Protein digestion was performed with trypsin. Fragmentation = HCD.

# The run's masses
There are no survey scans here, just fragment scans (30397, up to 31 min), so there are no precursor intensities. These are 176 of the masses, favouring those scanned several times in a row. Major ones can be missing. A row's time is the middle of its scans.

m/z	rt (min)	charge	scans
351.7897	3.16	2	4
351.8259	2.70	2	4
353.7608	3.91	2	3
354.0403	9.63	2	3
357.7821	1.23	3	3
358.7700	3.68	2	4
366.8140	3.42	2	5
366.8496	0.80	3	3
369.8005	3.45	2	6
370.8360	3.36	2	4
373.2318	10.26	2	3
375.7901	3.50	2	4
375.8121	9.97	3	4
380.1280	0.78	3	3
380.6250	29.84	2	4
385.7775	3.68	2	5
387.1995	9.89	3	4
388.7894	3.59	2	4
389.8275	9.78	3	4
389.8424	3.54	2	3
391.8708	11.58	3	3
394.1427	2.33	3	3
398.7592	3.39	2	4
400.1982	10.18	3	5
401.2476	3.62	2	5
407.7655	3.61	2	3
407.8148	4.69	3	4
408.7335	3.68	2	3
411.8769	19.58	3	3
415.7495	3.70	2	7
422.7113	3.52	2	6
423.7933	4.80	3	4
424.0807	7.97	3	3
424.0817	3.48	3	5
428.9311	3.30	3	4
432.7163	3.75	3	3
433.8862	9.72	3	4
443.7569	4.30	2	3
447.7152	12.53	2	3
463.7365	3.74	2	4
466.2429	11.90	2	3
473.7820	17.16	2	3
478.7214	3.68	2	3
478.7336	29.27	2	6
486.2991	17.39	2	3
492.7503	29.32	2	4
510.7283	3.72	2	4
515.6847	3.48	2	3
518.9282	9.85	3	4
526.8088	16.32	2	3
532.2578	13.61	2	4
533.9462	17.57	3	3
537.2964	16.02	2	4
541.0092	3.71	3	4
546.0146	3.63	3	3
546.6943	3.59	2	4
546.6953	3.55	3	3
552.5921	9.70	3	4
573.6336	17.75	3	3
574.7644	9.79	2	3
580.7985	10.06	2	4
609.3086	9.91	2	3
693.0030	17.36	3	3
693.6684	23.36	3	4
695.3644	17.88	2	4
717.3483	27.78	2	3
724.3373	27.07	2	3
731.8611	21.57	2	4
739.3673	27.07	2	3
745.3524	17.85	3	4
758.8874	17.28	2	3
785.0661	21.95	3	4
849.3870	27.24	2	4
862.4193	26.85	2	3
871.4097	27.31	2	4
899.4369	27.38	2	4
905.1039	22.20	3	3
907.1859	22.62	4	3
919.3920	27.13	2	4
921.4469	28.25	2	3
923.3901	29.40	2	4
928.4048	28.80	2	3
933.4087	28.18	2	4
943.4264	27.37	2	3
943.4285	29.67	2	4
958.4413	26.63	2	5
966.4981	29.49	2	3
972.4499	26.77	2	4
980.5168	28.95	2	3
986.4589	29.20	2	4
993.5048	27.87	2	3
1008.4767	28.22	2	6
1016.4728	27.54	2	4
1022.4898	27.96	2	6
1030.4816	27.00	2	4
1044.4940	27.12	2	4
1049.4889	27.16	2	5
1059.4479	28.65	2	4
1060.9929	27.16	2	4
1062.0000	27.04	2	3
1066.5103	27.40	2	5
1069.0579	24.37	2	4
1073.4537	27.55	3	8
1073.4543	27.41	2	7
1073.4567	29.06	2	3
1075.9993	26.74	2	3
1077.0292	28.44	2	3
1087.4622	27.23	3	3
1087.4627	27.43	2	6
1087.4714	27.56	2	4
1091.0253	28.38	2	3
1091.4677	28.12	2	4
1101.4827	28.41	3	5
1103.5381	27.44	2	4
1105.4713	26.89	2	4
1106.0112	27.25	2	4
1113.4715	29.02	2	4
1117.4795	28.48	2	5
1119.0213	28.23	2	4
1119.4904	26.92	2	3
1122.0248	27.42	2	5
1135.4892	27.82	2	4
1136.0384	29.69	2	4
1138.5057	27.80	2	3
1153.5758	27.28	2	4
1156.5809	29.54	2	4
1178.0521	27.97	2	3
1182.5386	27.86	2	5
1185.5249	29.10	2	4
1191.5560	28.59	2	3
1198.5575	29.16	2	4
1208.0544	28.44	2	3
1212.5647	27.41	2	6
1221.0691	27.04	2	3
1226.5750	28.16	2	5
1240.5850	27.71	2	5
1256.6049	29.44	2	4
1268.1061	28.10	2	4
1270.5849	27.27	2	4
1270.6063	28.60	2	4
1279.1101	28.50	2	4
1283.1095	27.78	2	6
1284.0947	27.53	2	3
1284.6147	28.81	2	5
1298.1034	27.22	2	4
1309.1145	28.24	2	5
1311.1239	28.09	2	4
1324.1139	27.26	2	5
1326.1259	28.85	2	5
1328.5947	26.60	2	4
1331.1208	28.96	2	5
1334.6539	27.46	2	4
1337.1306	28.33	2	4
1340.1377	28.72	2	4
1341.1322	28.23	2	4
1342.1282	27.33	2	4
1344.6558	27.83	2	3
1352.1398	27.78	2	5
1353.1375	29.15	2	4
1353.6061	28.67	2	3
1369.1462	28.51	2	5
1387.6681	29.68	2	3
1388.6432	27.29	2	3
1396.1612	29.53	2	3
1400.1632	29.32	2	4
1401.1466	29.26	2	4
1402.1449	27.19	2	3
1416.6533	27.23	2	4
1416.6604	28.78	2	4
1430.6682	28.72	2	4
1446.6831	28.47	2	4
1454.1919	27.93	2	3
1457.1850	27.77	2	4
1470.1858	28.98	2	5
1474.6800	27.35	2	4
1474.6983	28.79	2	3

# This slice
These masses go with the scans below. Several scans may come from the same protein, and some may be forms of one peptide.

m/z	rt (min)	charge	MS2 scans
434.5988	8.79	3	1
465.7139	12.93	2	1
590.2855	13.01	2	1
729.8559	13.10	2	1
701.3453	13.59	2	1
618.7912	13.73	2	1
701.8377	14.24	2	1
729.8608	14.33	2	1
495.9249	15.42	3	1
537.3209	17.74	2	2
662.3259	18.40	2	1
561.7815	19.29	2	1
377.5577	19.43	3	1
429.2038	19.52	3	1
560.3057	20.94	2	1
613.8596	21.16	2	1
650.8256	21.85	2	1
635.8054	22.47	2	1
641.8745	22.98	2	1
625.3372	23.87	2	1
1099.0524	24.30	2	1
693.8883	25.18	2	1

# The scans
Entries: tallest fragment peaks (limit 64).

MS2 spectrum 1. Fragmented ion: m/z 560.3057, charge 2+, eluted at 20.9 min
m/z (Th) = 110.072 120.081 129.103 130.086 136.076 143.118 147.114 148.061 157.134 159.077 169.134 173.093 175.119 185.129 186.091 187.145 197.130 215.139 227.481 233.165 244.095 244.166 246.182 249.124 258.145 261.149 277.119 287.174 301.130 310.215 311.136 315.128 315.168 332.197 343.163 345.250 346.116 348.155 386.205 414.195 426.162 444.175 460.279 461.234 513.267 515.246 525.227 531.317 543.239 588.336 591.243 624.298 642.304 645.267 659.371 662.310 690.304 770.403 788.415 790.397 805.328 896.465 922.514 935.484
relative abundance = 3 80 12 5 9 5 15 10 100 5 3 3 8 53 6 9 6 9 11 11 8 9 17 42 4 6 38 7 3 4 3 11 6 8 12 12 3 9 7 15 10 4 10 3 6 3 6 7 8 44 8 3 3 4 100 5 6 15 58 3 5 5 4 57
Rank 1: ALFEAGADVVK
Conf.: 0.99
Next best: -
Assigned peaks: 120.081 imm F; 129.103 y1-H2O; 130.086 y1-NH3; 147.114 y1; 157.134 a2; 185.129 b2; 244.095 internal GAD; 246.182 y2; 249.124 internal FE-CO; 277.119 internal FE; 315.128 internal AGAD; 332.197 b3; 343.163 internal GADV; 345.250 y3; 348.155 internal FEA; 460.279 y4; 531.317 y5; 588.336 y6; 659.371 y7; 770.403 y8-H2O; 788.415 y8; 935.484 y9

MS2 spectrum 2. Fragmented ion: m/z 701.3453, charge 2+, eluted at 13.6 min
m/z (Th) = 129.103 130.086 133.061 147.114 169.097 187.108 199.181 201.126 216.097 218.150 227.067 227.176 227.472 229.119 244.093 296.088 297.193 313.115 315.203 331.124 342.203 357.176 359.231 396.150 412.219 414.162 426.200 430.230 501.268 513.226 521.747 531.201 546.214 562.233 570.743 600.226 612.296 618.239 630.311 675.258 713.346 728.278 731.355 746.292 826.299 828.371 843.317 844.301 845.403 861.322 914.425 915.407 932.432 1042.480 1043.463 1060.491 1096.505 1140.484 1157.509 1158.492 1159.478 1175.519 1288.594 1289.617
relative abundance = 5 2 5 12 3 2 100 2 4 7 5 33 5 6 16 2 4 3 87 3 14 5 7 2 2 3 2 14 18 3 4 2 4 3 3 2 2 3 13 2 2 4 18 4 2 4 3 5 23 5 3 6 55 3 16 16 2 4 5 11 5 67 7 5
Rank 1: LLDQSNTEADPAK
Conf.: 0.99
Next best: -
Assigned peaks: 129.103 y1-H2O; 130.086 y1-NH3; 147.114 y1; 169.097 internal PA; 199.181 a2; 201.126 y2-NH3; 216.097 internal QS; 218.150 y2; 227.176 b2; 229.119 internal LD; 244.093 internal DQ; 297.193 y3-H2O; 313.115 internal DQS-H2O; 315.203 y3; 331.124 internal DQS; 342.203 b3; 357.176 y7-H2O^2; 412.219 y4-H2O; 430.230 y4; 501.268 y5; 521.747 y10-H2O^2; 612.296 y6-H2O; 630.311 y6; 713.346 y7-H2O; 731.355 y7; 828.371 y8-NH3; 845.403 y8; 914.425 y9-H2O; 915.407 y9-NH3; 932.432 y9; 1042.480 y10-H2O; 1043.463 y10-NH3; 1060.491 y10; 1157.509 y11-H2O; 1158.492 y11-NH3; 1175.519 y11; 1288.594 y12

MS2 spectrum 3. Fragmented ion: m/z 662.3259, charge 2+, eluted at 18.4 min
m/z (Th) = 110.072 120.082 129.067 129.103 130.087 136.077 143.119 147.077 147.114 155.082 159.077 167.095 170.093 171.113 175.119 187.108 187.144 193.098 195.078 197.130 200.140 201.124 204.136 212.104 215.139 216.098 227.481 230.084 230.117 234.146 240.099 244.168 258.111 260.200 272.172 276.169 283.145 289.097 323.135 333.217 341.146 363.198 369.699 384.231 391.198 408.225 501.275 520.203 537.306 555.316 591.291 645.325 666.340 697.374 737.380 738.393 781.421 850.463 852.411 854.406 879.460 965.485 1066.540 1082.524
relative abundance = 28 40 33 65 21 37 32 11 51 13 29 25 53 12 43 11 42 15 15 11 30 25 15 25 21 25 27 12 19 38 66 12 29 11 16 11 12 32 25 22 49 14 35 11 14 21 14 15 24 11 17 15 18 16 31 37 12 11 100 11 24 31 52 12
Rank 1: EQTIDAEGFVSK
Conf.: 0.99
Next best: -
Assigned peaks: 120.082 imm F; 129.103 y1-H2O; 130.087 y1-NH3; 147.114 y1; 230.117 a2; 234.146 y2; 240.099 b2-H2O; 258.111 b2; 333.217 y3; 341.146 b3-H2O; 391.198 internal GFVS; 537.306 y5; 666.340 y6; 737.380 y7; 852.411 y8; 965.485 y9; 1066.540 y10

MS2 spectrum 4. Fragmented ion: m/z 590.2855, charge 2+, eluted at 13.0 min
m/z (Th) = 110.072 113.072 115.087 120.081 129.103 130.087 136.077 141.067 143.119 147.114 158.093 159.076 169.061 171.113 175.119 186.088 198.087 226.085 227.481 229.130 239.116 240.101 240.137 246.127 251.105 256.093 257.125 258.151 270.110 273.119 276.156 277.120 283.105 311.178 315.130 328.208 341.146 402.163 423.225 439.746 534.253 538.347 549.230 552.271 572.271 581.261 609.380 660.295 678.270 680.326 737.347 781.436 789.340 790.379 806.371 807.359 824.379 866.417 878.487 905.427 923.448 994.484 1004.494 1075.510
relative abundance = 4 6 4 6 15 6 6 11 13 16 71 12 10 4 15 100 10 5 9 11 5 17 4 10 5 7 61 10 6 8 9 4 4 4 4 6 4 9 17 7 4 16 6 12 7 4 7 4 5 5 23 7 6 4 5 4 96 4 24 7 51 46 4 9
Rank 1: NAAVSGQEFEK
Conf.: 0.99
Next best: -
Assigned peaks: 120.081 imm F; 129.103 y1-H2O; 130.087 y1-NH3; 143.119 internal AV-CO; 147.114 y1; 158.093 a2; 169.061 b2-NH3; 171.113 internal AV; 186.088 b2; 229.130 a3; 239.116 b3-H2O; 240.101 b3-NH3; 257.125 b3; 273.119 internal SGQ; 276.156 y2; 277.120 internal EF; 315.130 internal GQE; 402.163 internal SGQE; 423.225 y3; 534.253 y4-H2O; 552.271 y4; 680.326 y5; 737.347 y6; 806.371 y7-H2O; 807.359 y7-NH3; 824.379 y7; 923.448 y8; 994.484 y9

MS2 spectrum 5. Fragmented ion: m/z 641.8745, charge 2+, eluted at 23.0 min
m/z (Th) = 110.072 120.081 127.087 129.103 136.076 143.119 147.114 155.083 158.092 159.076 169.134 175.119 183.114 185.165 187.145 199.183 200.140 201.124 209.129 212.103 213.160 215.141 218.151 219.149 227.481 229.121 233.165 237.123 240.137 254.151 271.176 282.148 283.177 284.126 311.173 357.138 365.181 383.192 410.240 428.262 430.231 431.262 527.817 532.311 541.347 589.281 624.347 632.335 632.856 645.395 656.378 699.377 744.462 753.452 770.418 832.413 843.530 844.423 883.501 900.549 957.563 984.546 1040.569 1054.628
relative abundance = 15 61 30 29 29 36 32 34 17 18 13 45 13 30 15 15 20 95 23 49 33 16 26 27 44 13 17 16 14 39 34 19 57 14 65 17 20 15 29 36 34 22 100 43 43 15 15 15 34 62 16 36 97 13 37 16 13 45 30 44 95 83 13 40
Rank 1: DLPGGVVITGGVAK
Conf.: 0.99
Next best: -
Assigned peaks: 129.103 y1-H2O; 147.114 y1; 200.140 y2-H2O; 201.124 a2; 212.103 internal PGG; 218.151 y2; 229.121 b2; 311.173 internal PGGV; 365.181 b4-H2O; 383.192 b4; 410.240 internal PGGVV; 431.262 y5; 527.817 y12^2; 532.311 y6; 645.395 y7; 744.462 y8; 843.530 y9; 900.549 y10; 957.563 y11; 1054.628 y12

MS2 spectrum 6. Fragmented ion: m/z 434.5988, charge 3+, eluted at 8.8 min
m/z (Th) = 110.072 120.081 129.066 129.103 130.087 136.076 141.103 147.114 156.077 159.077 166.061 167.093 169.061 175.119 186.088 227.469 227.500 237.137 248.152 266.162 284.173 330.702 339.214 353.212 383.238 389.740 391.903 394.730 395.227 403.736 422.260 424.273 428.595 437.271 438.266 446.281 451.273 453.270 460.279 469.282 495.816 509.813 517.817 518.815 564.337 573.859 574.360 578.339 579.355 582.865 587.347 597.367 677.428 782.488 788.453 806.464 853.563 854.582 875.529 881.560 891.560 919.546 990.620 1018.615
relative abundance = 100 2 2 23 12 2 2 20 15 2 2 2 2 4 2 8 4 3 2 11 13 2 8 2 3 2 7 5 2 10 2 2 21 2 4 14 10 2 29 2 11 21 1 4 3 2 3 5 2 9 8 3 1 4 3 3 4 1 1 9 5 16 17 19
Rank 1: HKRPSVTLVHK
Conf.: 0.99
Next best: -
Assigned peaks: 110.072 imm H; 129.103 y1-H2O; 130.087 y1-NH3; 147.114 y1; 248.152 b2-H2O; 266.162 b2; 284.173 y2; 353.212 b6^2; 383.238 y3; 394.730 b7-H2O^2; 395.227 b7-NH3^2; 403.736 b7^2; 422.260 b3; 428.595 precursor-H2O^3; 451.273 b8-H2O^2; 460.279 b8^2; 509.813 b9^2; 518.815 y9^2; 573.859 y10-H2O^2; 574.360 y10-H2O^2 isotope; 578.339 b10^2; 579.355 y5-H2O; 582.865 y10^2; 597.367 y5; 788.453 b7-H2O; 806.464 b7; 919.546 b8; 990.620 a9; 1018.615 b9

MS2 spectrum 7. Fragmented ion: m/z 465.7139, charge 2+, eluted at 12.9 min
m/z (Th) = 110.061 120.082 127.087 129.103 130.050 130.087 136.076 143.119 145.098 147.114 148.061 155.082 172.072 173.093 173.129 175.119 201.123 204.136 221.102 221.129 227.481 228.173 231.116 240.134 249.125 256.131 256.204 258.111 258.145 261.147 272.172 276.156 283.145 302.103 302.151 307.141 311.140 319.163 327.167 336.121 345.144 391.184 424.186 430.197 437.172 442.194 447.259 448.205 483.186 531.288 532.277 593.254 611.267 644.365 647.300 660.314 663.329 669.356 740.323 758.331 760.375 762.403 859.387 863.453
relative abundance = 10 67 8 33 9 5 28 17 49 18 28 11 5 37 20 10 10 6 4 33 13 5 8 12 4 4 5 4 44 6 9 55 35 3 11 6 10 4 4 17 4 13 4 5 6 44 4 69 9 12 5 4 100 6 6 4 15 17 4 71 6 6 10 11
Rank 1: ATFYGDEK
Conf.: 0.99
Next best: -
Assigned peaks: 120.082 imm F; 129.103 y1-H2O; 130.087 y1-NH3; 136.076 imm Y; 145.098 a2; 147.114 y1; 155.082 b2-H2O; 173.093 b2; 221.129 internal TF-CO; 231.116 internal TF-H2O; 249.125 internal TF; 258.145 y2-H2O; 276.156 y2; 283.145 internal FY-CO; 302.151 b3-H2O; 311.140 internal FY; 336.121 internal YGD; 391.184 y3; 430.197 y7^2; 448.205 y4; 483.186 internal FYGD; 593.254 y5-H2O; 611.267 y5; 740.323 y6-H2O; 758.331 y6; 859.387 y7

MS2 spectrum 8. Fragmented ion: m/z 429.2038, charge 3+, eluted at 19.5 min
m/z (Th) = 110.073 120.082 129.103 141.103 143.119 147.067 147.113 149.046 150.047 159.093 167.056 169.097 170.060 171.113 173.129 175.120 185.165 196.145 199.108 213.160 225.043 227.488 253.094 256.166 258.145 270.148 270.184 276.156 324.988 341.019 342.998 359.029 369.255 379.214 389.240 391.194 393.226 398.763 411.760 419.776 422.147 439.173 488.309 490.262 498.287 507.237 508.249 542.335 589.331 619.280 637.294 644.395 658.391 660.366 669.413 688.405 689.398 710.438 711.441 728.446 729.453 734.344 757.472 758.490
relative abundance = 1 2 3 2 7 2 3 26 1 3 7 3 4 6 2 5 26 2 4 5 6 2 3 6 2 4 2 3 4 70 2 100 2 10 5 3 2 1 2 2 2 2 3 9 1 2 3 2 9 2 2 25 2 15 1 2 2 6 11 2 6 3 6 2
Rank 1: WDHLPEDAFR
Conf.: 0.90
Next best: -
Assigned peaks: 110.073 imm H; 120.082 imm F; 159.093 imm W; 175.120 y1; 393.226 y3; 439.173 b3; 508.249 y4; 619.280 y5-H2O; 637.294 y5; 734.344 y6

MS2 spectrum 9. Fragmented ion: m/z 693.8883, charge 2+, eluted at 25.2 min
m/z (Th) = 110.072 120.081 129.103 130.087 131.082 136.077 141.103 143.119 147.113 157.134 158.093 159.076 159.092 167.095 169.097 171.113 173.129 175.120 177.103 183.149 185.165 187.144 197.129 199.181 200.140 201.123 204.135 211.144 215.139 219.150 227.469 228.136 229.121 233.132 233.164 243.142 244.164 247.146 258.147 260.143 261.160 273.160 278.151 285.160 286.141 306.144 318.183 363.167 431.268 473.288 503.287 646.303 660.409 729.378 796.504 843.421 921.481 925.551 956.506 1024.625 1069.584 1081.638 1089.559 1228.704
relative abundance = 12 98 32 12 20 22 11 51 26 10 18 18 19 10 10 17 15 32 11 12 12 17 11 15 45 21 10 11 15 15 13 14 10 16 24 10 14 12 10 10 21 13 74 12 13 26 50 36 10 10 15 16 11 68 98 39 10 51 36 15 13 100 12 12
Rank 1: (+57.02)-TFGVEPIIALNR
Conf.: 0.80
Next best: -
Assigned peaks: 120.081 imm F; 131.082 a1; 158.093 y1-NH3; 159.076 b1; 175.120 y1; 278.151 a2; 286.141 internal GVE; 306.144 b2; 363.167 b3; 473.288 y4; 796.504 y7; 925.551 y8; 1024.625 y9; 1081.638 y10; 1228.704 y11

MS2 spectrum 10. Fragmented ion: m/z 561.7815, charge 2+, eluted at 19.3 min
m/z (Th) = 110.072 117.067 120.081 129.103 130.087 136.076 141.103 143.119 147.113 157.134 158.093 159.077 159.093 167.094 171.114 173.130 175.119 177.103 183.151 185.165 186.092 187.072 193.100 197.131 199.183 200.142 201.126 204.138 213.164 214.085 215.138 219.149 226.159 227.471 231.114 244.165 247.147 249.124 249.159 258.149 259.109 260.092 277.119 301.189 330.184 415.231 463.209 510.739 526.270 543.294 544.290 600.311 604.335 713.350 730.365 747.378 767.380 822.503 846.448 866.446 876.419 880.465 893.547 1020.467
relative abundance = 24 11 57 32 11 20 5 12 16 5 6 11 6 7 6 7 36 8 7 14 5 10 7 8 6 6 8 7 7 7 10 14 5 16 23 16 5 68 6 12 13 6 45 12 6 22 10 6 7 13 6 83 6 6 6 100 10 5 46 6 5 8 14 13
Rank 1: EFVFGQGGGPK
Conf.: 0.99
Next best: -
Assigned peaks: 120.081 imm F; 129.103 y1-H2O; 130.087 y1-NH3; 147.113 y1; 219.149 internal FV-CO; 244.165 y2; 247.147 internal FV; 249.124 a2; 259.109 b2-H2O; 277.119 b2; 301.189 y3; 415.231 y5; 526.270 y6-NH3; 543.294 y6; 600.311 y7; 747.378 y8; 846.448 y9

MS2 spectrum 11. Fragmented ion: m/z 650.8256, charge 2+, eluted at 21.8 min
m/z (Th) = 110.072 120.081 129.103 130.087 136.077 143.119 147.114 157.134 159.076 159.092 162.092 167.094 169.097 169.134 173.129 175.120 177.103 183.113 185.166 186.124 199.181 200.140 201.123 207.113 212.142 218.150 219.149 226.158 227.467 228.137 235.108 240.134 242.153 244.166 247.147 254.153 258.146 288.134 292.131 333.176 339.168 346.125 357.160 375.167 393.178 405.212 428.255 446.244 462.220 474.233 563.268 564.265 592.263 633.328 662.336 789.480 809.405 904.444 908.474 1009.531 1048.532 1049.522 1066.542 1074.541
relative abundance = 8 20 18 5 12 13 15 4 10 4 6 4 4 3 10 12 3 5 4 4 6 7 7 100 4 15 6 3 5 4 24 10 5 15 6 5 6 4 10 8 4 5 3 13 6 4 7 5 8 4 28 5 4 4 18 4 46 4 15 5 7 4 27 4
Rank 1: SFGTVFVTEDAK
Conf.: 0.99
Next best: -
Assigned peaks: 120.081 imm F; 129.103 y1-H2O; 130.087 y1-NH3; 147.114 y1; 159.076 internal GT; 200.140 y2-H2O; 201.123 y2-NH3; 207.113 a2; 218.150 y2; 235.108 b2; 240.134 internal GTV-H2O; 258.146 internal GTV; 292.131 b3; 333.176 y3; 346.125 internal TED; 375.167 b4-H2O; 393.178 b4; 405.212 internal FGTV; 462.220 y4; 474.233 b5-H2O; 563.268 y5; 662.336 y6; 809.405 y7; 908.474 y8; 1009.531 y9; 1048.532 y10-H2O; 1049.522 y10-NH3; 1066.542 y10

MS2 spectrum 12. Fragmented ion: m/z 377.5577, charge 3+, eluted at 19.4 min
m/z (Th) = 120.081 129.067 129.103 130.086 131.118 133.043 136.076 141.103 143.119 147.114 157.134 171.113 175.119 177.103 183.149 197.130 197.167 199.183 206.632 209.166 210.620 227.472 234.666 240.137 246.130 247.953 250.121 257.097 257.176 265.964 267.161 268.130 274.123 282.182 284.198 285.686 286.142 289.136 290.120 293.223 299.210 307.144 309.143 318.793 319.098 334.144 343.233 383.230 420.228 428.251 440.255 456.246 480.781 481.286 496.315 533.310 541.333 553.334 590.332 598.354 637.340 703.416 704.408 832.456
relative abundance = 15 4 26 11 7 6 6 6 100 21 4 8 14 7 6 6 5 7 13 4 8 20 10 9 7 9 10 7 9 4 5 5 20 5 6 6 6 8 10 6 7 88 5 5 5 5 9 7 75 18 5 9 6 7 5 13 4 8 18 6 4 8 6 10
Rank 1: (+57.02)-LKELGLLC(+57.02)K
Conf.: 0.90
Next best: -
Assigned peaks: 129.103 y1-H2O; 130.086 y1-NH3; 133.043 imm C(cam); 141.103 b2-H2O^2; 143.119 a1; 147.114 y1; 171.113 b1; 210.620 y3^2; 267.161 y4^2; 274.123 internal LC(+57.02); 282.182 b2-NH3; 284.198 internal LGL; 290.120 y2-NH3; 299.210 b2; 307.144 y2; 420.228 y3; 428.251 b3; 480.781 y8^2; 481.286 y8^2 isotope; 533.310 y4; 541.333 b4; 590.332 y5; 598.354 b5; 703.416 y6; 832.456 y7

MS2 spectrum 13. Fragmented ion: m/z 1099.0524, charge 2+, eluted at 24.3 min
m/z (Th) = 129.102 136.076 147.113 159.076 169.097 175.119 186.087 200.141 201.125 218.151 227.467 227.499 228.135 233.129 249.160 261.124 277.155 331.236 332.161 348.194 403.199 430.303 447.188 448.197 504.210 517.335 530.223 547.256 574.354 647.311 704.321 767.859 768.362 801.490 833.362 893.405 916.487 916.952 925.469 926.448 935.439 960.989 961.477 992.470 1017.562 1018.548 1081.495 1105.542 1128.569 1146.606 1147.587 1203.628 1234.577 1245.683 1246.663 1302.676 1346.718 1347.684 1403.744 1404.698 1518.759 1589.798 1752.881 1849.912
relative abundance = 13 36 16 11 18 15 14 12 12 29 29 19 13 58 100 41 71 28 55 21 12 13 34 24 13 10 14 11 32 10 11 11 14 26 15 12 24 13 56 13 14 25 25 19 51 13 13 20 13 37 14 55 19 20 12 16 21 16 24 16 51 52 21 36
Rank 1: YIAPYAD(+57.02)TVETDNLGSVIAK
Conf.: 0.55
Next best: YIAPYADTVE(+57.02)TDNLGSVIAK - 0.15
Too few site-determining ions to place the modification firmly.
Assigned peaks (first sequence): 129.102 y1-H2O; 136.076 imm Y; 147.113 y1; 169.097 internal AP; 200.141 y2-H2O; 201.125 y2-NH3; 218.151 y2; 228.135 internal NL; 233.129 internal PY-CO; 249.160 a2; 261.124 internal PY; 277.155 b2; 331.236 y3; 332.161 internal APY; 348.194 b3; 403.199 internal APYA; 430.303 y4; 504.210 internal PYAD(+57.02); 517.335 y5; 574.354 y6; 801.490 y8; 916.952 y17-NH3^2; 925.469 y17^2; 960.989 y18^2; 1017.562 y10; 1128.569 y11-H2O; 1146.606 y11; 1245.683 y12; 1346.718 y13; 1518.759 y14; 1589.798 y15; 1752.881 y16; 1849.912 y17

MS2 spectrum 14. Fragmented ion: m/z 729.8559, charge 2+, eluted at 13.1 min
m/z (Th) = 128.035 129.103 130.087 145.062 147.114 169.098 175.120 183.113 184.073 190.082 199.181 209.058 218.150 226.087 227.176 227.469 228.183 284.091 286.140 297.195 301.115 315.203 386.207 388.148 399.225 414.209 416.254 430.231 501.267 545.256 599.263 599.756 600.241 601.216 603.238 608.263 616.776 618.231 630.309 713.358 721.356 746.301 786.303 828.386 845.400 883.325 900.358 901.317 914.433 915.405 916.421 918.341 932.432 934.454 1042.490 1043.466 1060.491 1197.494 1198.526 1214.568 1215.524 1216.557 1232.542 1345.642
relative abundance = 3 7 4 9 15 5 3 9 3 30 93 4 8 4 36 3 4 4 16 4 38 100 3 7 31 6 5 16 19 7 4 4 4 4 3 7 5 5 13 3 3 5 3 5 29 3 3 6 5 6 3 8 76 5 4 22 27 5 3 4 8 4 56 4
Relative to scan 2, the neutral mass is about 57.02 Da heavier. Recurring here: scan 2's y2, y3, y4, y5, y6, y8, y9 and y10. Moved by the same mass: scan 2's b3 to 399.225, y11 to 1232.542.
Rank 1: LLD(+57.02)QSNTEADPAK
Conf.: 0.90
Next best: -
Assigned peaks: 129.103 y1-H2O; 130.087 y1-NH3; 147.114 y1; 169.098 internal PA; 199.181 a2; 218.150 y2; 227.176 b2; 286.140 internal LD(+57.02); 297.195 y3-H2O; 301.115 internal D(+57.02)Q; 315.203 y3; 388.148 internal D(+57.02)QS; 399.225 b3; 430.231 y4; 501.267 y5; 608.263 y11-NH3^2; 616.776 y11^2; 630.309 y6; 845.400 y8; 915.405 y9-NH3; 932.432 y9; 1042.490 y10-H2O; 1043.466 y10-NH3; 1060.491 y10; 1215.524 y11-NH3; 1232.542 y11

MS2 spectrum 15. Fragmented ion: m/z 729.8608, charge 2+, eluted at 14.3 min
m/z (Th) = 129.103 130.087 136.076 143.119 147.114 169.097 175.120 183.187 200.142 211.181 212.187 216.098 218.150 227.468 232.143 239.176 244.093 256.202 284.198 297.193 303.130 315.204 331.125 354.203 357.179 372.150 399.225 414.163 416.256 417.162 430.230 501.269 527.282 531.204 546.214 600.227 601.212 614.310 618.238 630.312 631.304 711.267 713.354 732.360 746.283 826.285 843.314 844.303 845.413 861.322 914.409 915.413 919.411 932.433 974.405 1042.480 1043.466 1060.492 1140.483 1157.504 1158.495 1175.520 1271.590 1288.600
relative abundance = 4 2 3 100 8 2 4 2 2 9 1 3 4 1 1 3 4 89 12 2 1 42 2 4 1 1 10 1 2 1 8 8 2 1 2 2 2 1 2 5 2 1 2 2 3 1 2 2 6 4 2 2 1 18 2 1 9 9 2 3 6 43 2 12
Same precursor as scan 14. A modification may sit on another residue here, which would move the fragments between the two sites. The peaks in common include that scan's y1, y2, y3, y4, y5, y6, y9 and y10.
Rank 1: (+57.02)-LLDQSNTEADPAK
Conf.: 0.80
Next best: -
Assigned peaks: 129.103 y1-H2O; 130.087 y1-NH3; 143.119 a1; 147.114 y1; 169.097 internal PA; 200.142 y2-H2O; 216.098 internal QS; 218.150 y2; 244.093 internal DQ; 256.202 a2; 284.198 b2; 297.193 y3-H2O; 303.130 internal SNT; 315.204 y3; 331.125 internal DQS; 357.179 y7-H2O^2; 399.225 b3; 417.162 internal TEAD; 430.230 y4; 501.269 y5; 527.282 b4; 614.310 b5; 630.312 y6; 713.354 y7-H2O; 915.413 y9-NH3; 932.433 y9; 1042.480 y10-H2O; 1043.466 y10-NH3; 1060.492 y10; 1157.504 y11-H2O; 1158.495 y11-NH3; 1175.520 y11; 1271.590 y12-NH3; 1288.600 y12

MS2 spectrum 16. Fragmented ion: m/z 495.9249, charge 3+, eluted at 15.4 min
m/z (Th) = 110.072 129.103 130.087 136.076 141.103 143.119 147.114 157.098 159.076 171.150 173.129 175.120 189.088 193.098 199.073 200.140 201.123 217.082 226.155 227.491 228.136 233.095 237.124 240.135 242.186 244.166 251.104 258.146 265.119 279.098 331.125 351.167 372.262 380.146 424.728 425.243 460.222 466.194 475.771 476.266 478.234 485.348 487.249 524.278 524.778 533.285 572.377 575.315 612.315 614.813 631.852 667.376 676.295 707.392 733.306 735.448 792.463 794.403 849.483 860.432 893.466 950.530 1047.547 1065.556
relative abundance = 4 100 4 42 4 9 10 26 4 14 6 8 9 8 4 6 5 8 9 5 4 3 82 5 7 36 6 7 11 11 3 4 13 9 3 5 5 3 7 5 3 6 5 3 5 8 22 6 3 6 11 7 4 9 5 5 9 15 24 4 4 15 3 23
Rank 1: GVTYDTGGYSLKPK
Conf.: 0.99
Next best: -
Assigned peaks: 129.103 a2; 130.087 y1-NH3; 136.076 imm Y; 147.114 y1; 157.098 b2; 159.076 internal TG; 173.129 internal VT-CO; 189.088 internal DT-CO; 199.073 internal DT-H2O; 201.123 internal VT; 217.082 internal DT; 226.155 y2-H2O; 233.095 internal YS-H2O; 237.124 internal TY-CO; 240.135 b3-H2O; 242.186 internal LK; 244.166 y2; 251.104 internal YS; 258.146 b3; 265.119 internal TY; 279.098 internal YD; 331.125 internal DTGG; 372.262 y3; 380.146 internal TYD; 425.243 y8^2; 475.771 y9^2; 485.348 y4; 524.278 y10-H2O^2; 524.778 y10-NH3^2; 533.285 y10^2; 572.377 y5; 614.813 y11^2; 676.295 b7-H2O; 733.306 b8-H2O; 735.448 y6; 792.463 y7; 849.483 y8; 950.530 y9; 1047.547 y10-H2O; 1065.556 y10

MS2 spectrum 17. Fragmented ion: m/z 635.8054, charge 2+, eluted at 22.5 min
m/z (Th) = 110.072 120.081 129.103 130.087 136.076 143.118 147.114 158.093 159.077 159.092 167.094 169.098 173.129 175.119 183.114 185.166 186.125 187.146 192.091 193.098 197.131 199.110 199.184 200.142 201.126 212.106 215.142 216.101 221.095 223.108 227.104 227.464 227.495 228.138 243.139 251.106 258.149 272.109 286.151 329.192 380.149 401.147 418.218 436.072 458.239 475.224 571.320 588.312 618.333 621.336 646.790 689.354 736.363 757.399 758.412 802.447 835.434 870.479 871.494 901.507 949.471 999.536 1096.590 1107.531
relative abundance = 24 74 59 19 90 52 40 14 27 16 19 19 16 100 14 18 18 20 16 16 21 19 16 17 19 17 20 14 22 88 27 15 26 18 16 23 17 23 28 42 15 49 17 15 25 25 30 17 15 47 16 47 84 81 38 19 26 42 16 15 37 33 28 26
Rank 1: YGTNVDALFDR
Conf.: 0.99
Next best: -
Assigned peaks: 120.081 imm F; 136.076 imm Y; 158.093 y1-NH3; 175.119 y1; 193.098 a2; 221.095 b2; 418.218 y7^2; 621.336 y5; 736.363 y6; 835.434 y7; 949.471 y8; 1107.531 y10

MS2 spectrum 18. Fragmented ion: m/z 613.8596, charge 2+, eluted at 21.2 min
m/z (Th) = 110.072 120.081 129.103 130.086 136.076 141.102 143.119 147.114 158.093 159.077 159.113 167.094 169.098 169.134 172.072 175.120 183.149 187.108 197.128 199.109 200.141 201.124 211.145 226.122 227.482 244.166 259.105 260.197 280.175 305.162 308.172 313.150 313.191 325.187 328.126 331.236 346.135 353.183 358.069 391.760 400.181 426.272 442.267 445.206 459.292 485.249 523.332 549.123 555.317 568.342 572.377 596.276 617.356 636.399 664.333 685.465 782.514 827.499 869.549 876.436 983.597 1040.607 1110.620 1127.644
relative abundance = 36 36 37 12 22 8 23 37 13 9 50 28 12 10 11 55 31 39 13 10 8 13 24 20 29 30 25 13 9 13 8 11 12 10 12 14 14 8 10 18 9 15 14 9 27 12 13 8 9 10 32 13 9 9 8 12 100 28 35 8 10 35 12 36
Rank 1: VSGNSPIIQALK
Conf.: 0.99
Next best: -
Assigned peaks: 129.103 y1-H2O; 130.086 y1-NH3; 147.114 y1; 159.113 a2; 169.098 b2-H2O; 172.072 internal GN; 183.149 internal PI-CO; 187.108 b2; 211.145 internal PI; 226.122 b3-H2O; 259.105 internal SGN; 260.197 y2; 313.191 internal IQA; 331.236 y3; 346.135 internal SGNS; 391.760 y7^2; 426.272 y8-H2O^2; 442.267 y4-NH3; 445.206 b5; 459.292 y4; 555.317 y11-H2O^2; 572.377 y5; 685.465 y6; 782.514 y7; 869.549 y8; 983.597 y9; 1040.607 y10; 1110.620 y11-NH3; 1127.644 y11

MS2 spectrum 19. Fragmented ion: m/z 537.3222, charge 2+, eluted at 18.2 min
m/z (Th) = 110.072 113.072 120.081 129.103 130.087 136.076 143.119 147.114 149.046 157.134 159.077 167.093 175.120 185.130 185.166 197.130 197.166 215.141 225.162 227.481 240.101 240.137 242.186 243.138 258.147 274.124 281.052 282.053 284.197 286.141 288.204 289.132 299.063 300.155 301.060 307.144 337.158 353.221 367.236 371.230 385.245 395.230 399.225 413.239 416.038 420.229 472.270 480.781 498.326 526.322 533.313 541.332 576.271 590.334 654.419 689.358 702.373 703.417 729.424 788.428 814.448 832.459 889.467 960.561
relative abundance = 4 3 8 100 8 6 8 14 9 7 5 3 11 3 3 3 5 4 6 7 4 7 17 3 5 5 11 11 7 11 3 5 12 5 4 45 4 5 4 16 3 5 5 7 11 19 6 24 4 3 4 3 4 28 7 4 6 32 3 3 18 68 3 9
Relative to scan 12, this peptide measures about 57.02 Da lighter. Recurring here: that scan's y1, y2, y3, y4, y5, y6, y7 and y8^2. Shifted by that mass: that scan's b2 to 242.186, b3 to 371.230, b5 to 541.332.
Rank 1: LKELGLLC(+57.02)K
Conf.: 0.99
Next best: -
Assigned peaks: 129.103 y1-H2O; 130.087 y1-NH3; 147.114 y1; 225.162 b2-NH3; 240.137 internal KE-H2O; 242.186 b2; 258.147 internal KE; 274.124 internal LC(+57.02); 284.197 internal LGL; 289.132 y2-H2O; 300.155 internal ELG; 307.144 y2; 353.221 b3-H2O; 371.230 b3; 413.239 internal ELGL; 420.229 y3; 472.270 y8-NH3^2; 480.781 y8^2; 533.313 y4; 541.332 b5; 590.334 y5; 654.419 b6; 703.417 y6; 814.448 y7-H2O; 832.459 y7; 960.561 y8

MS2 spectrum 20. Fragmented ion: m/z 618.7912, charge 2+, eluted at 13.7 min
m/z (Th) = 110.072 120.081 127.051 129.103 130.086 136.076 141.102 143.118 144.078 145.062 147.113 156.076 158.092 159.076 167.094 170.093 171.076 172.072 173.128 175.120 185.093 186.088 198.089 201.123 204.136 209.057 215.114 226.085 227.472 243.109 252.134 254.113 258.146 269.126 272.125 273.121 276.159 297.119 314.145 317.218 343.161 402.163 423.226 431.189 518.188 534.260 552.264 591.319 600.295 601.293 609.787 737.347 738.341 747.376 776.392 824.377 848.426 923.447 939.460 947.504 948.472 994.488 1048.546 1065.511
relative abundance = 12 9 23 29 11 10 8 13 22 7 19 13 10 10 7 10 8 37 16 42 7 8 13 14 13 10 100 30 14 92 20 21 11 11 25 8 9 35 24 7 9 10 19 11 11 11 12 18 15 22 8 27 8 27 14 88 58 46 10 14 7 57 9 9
Relative to scan 4, this peptide measures about 57.01 Da heavier. Recurring here: scan 4's y1, y2, y3, y4, y6, y7, y8 and y9. Moved by the same mass: scan 4's b3 to 314.145.
Rank 1: (+57.02)-NAAVSGQEFEK
Conf.: 0.85
Next best: -
Assigned peaks: 120.081 imm F; 127.051 internal SG-H2O; 129.103 y1-H2O; 130.086 y1-NH3; 144.078 a1; 145.062 internal SG; 147.113 y1; 158.092 internal GQ-CO; 172.072 b1; 186.088 internal GQ; 215.114 a2; 226.085 b2-NH3; 243.109 b2; 258.146 y2-H2O; 273.121 internal SGQ; 276.159 y2; 297.119 b3-NH3; 314.145 b3; 402.163 internal SGQE; 423.226 y3; 534.260 y4-H2O; 552.264 y4; 609.787 precursor-H2O^2; 737.347 y6; 824.377 y7; 923.447 y8; 994.488 y9; 1065.511 y10

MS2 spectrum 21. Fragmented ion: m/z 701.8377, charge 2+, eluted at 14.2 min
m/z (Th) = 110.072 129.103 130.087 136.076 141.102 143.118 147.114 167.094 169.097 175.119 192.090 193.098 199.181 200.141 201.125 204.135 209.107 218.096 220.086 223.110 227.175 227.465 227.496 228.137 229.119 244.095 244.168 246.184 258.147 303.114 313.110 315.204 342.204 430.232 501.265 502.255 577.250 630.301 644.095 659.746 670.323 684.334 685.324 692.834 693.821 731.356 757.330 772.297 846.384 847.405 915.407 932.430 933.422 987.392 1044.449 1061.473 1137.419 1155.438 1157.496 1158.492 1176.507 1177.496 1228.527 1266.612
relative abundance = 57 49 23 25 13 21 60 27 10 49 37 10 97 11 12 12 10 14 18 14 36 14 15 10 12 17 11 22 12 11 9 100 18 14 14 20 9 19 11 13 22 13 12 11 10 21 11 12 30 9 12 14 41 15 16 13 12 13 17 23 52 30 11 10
Compared with scan 2, this peptide measures about 0.98 Da heavier. Recurring here: that scan's b2, b3, y1, y3, y4, y5, y6 and y7. Moved by the same mass: that scan's y8 to 846.384, y9 to 933.422, y10 to 1061.473, y11 to 1176.507.
Rank 1: LLDQSN(+0.98)TEADPAK
Conf.: 0.99
Next best: -
Assigned peaks: 129.103 y1-H2O; 130.087 y1-NH3; 141.102 internal PA-CO; 147.114 y1; 169.097 internal PA; 199.181 a2; 200.141 y2-H2O; 201.125 y2-NH3; 227.175 b2; 229.119 internal LD; 244.095 internal DQ; 315.204 y3; 342.204 b3; 430.232 y4; 501.265 y5; 630.301 y6; 692.834 precursor-H2O^2; 731.356 y7; 846.384 y8; 915.407 y9-H2O; 933.422 y9; 1044.449 y10-NH3; 1061.473 y10; 1158.492 y11-H2O; 1176.507 y11

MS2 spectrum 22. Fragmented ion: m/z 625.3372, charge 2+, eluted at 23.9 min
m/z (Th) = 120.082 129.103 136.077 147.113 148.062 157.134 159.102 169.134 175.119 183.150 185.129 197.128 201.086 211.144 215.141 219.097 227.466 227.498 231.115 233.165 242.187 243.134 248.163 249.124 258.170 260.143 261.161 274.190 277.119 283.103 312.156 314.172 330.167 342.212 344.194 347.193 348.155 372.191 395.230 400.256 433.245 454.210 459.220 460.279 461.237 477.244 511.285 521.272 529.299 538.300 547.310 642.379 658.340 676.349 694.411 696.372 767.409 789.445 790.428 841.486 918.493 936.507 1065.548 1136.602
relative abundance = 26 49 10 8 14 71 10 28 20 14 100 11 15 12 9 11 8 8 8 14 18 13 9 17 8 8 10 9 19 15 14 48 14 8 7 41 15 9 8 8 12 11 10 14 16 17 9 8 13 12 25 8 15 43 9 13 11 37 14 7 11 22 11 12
Rank 1: LAEFIESLKAE
Conf.: 0.99
Next best: -
Assigned peaks: 120.082 imm F; 148.062 y1; 157.134 a2; 185.129 b2; 201.086 y2-H2O; 215.141 internal IE-CO; 219.097 y2; 233.165 internal FI-CO; 242.187 internal LK; 243.134 internal IE; 249.124 internal EF-CO; 261.161 internal FI; 277.119 internal EF; 314.172 b3; 330.167 y3-NH3; 347.193 y3; 348.155 internal AEF; 400.256 internal SLKA; 433.245 a4; 460.279 y4; 461.237 b4; 529.299 y5-H2O; 547.310 y5; 658.340 y6-H2O; 676.349 y6; 789.445 y7; 918.493 y8-H2O; 936.507 y8; 1065.548 y9; 1136.602 y10

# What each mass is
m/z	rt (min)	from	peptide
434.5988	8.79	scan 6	HKRPSVTLVHK
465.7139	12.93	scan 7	ATFYGDEK
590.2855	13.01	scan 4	NAAVSGQEFEK
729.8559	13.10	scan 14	LLD(+57.02)QSNTEADPAK
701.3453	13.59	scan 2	LLDQSNTEADPAK
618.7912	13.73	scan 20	(+57.02)-NAAVSGQEFEK
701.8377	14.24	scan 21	LLDQSN(+0.98)TEADPAK
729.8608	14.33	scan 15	(+57.02)-LLDQSNTEADPAK (uncertain)
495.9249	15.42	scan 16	GVTYDTGGYSLKPK
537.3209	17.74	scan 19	LKELGLLC(+57.02)K
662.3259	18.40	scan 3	EQTIDAEGFVSK
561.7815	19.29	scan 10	EFVFGQGGGPK
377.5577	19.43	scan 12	(+57.02)-LKELGLLC(+57.02)K
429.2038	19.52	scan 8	WDHLPEDAFR
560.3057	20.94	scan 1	ALFEAGADVVK
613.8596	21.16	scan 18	VSGNSPIIQALK
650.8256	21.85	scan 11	SFGTVFVTEDAK
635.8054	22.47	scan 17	YGTNVDALFDR
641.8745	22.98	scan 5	DLPGGVVITGGVAK
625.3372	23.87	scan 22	LAEFIESLKAE
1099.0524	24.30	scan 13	YIAPYAD(+57.02)TVETDNLGSVIAK (uncertain)
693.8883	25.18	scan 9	(+57.02)-TFGVEPIIALNR (uncertain)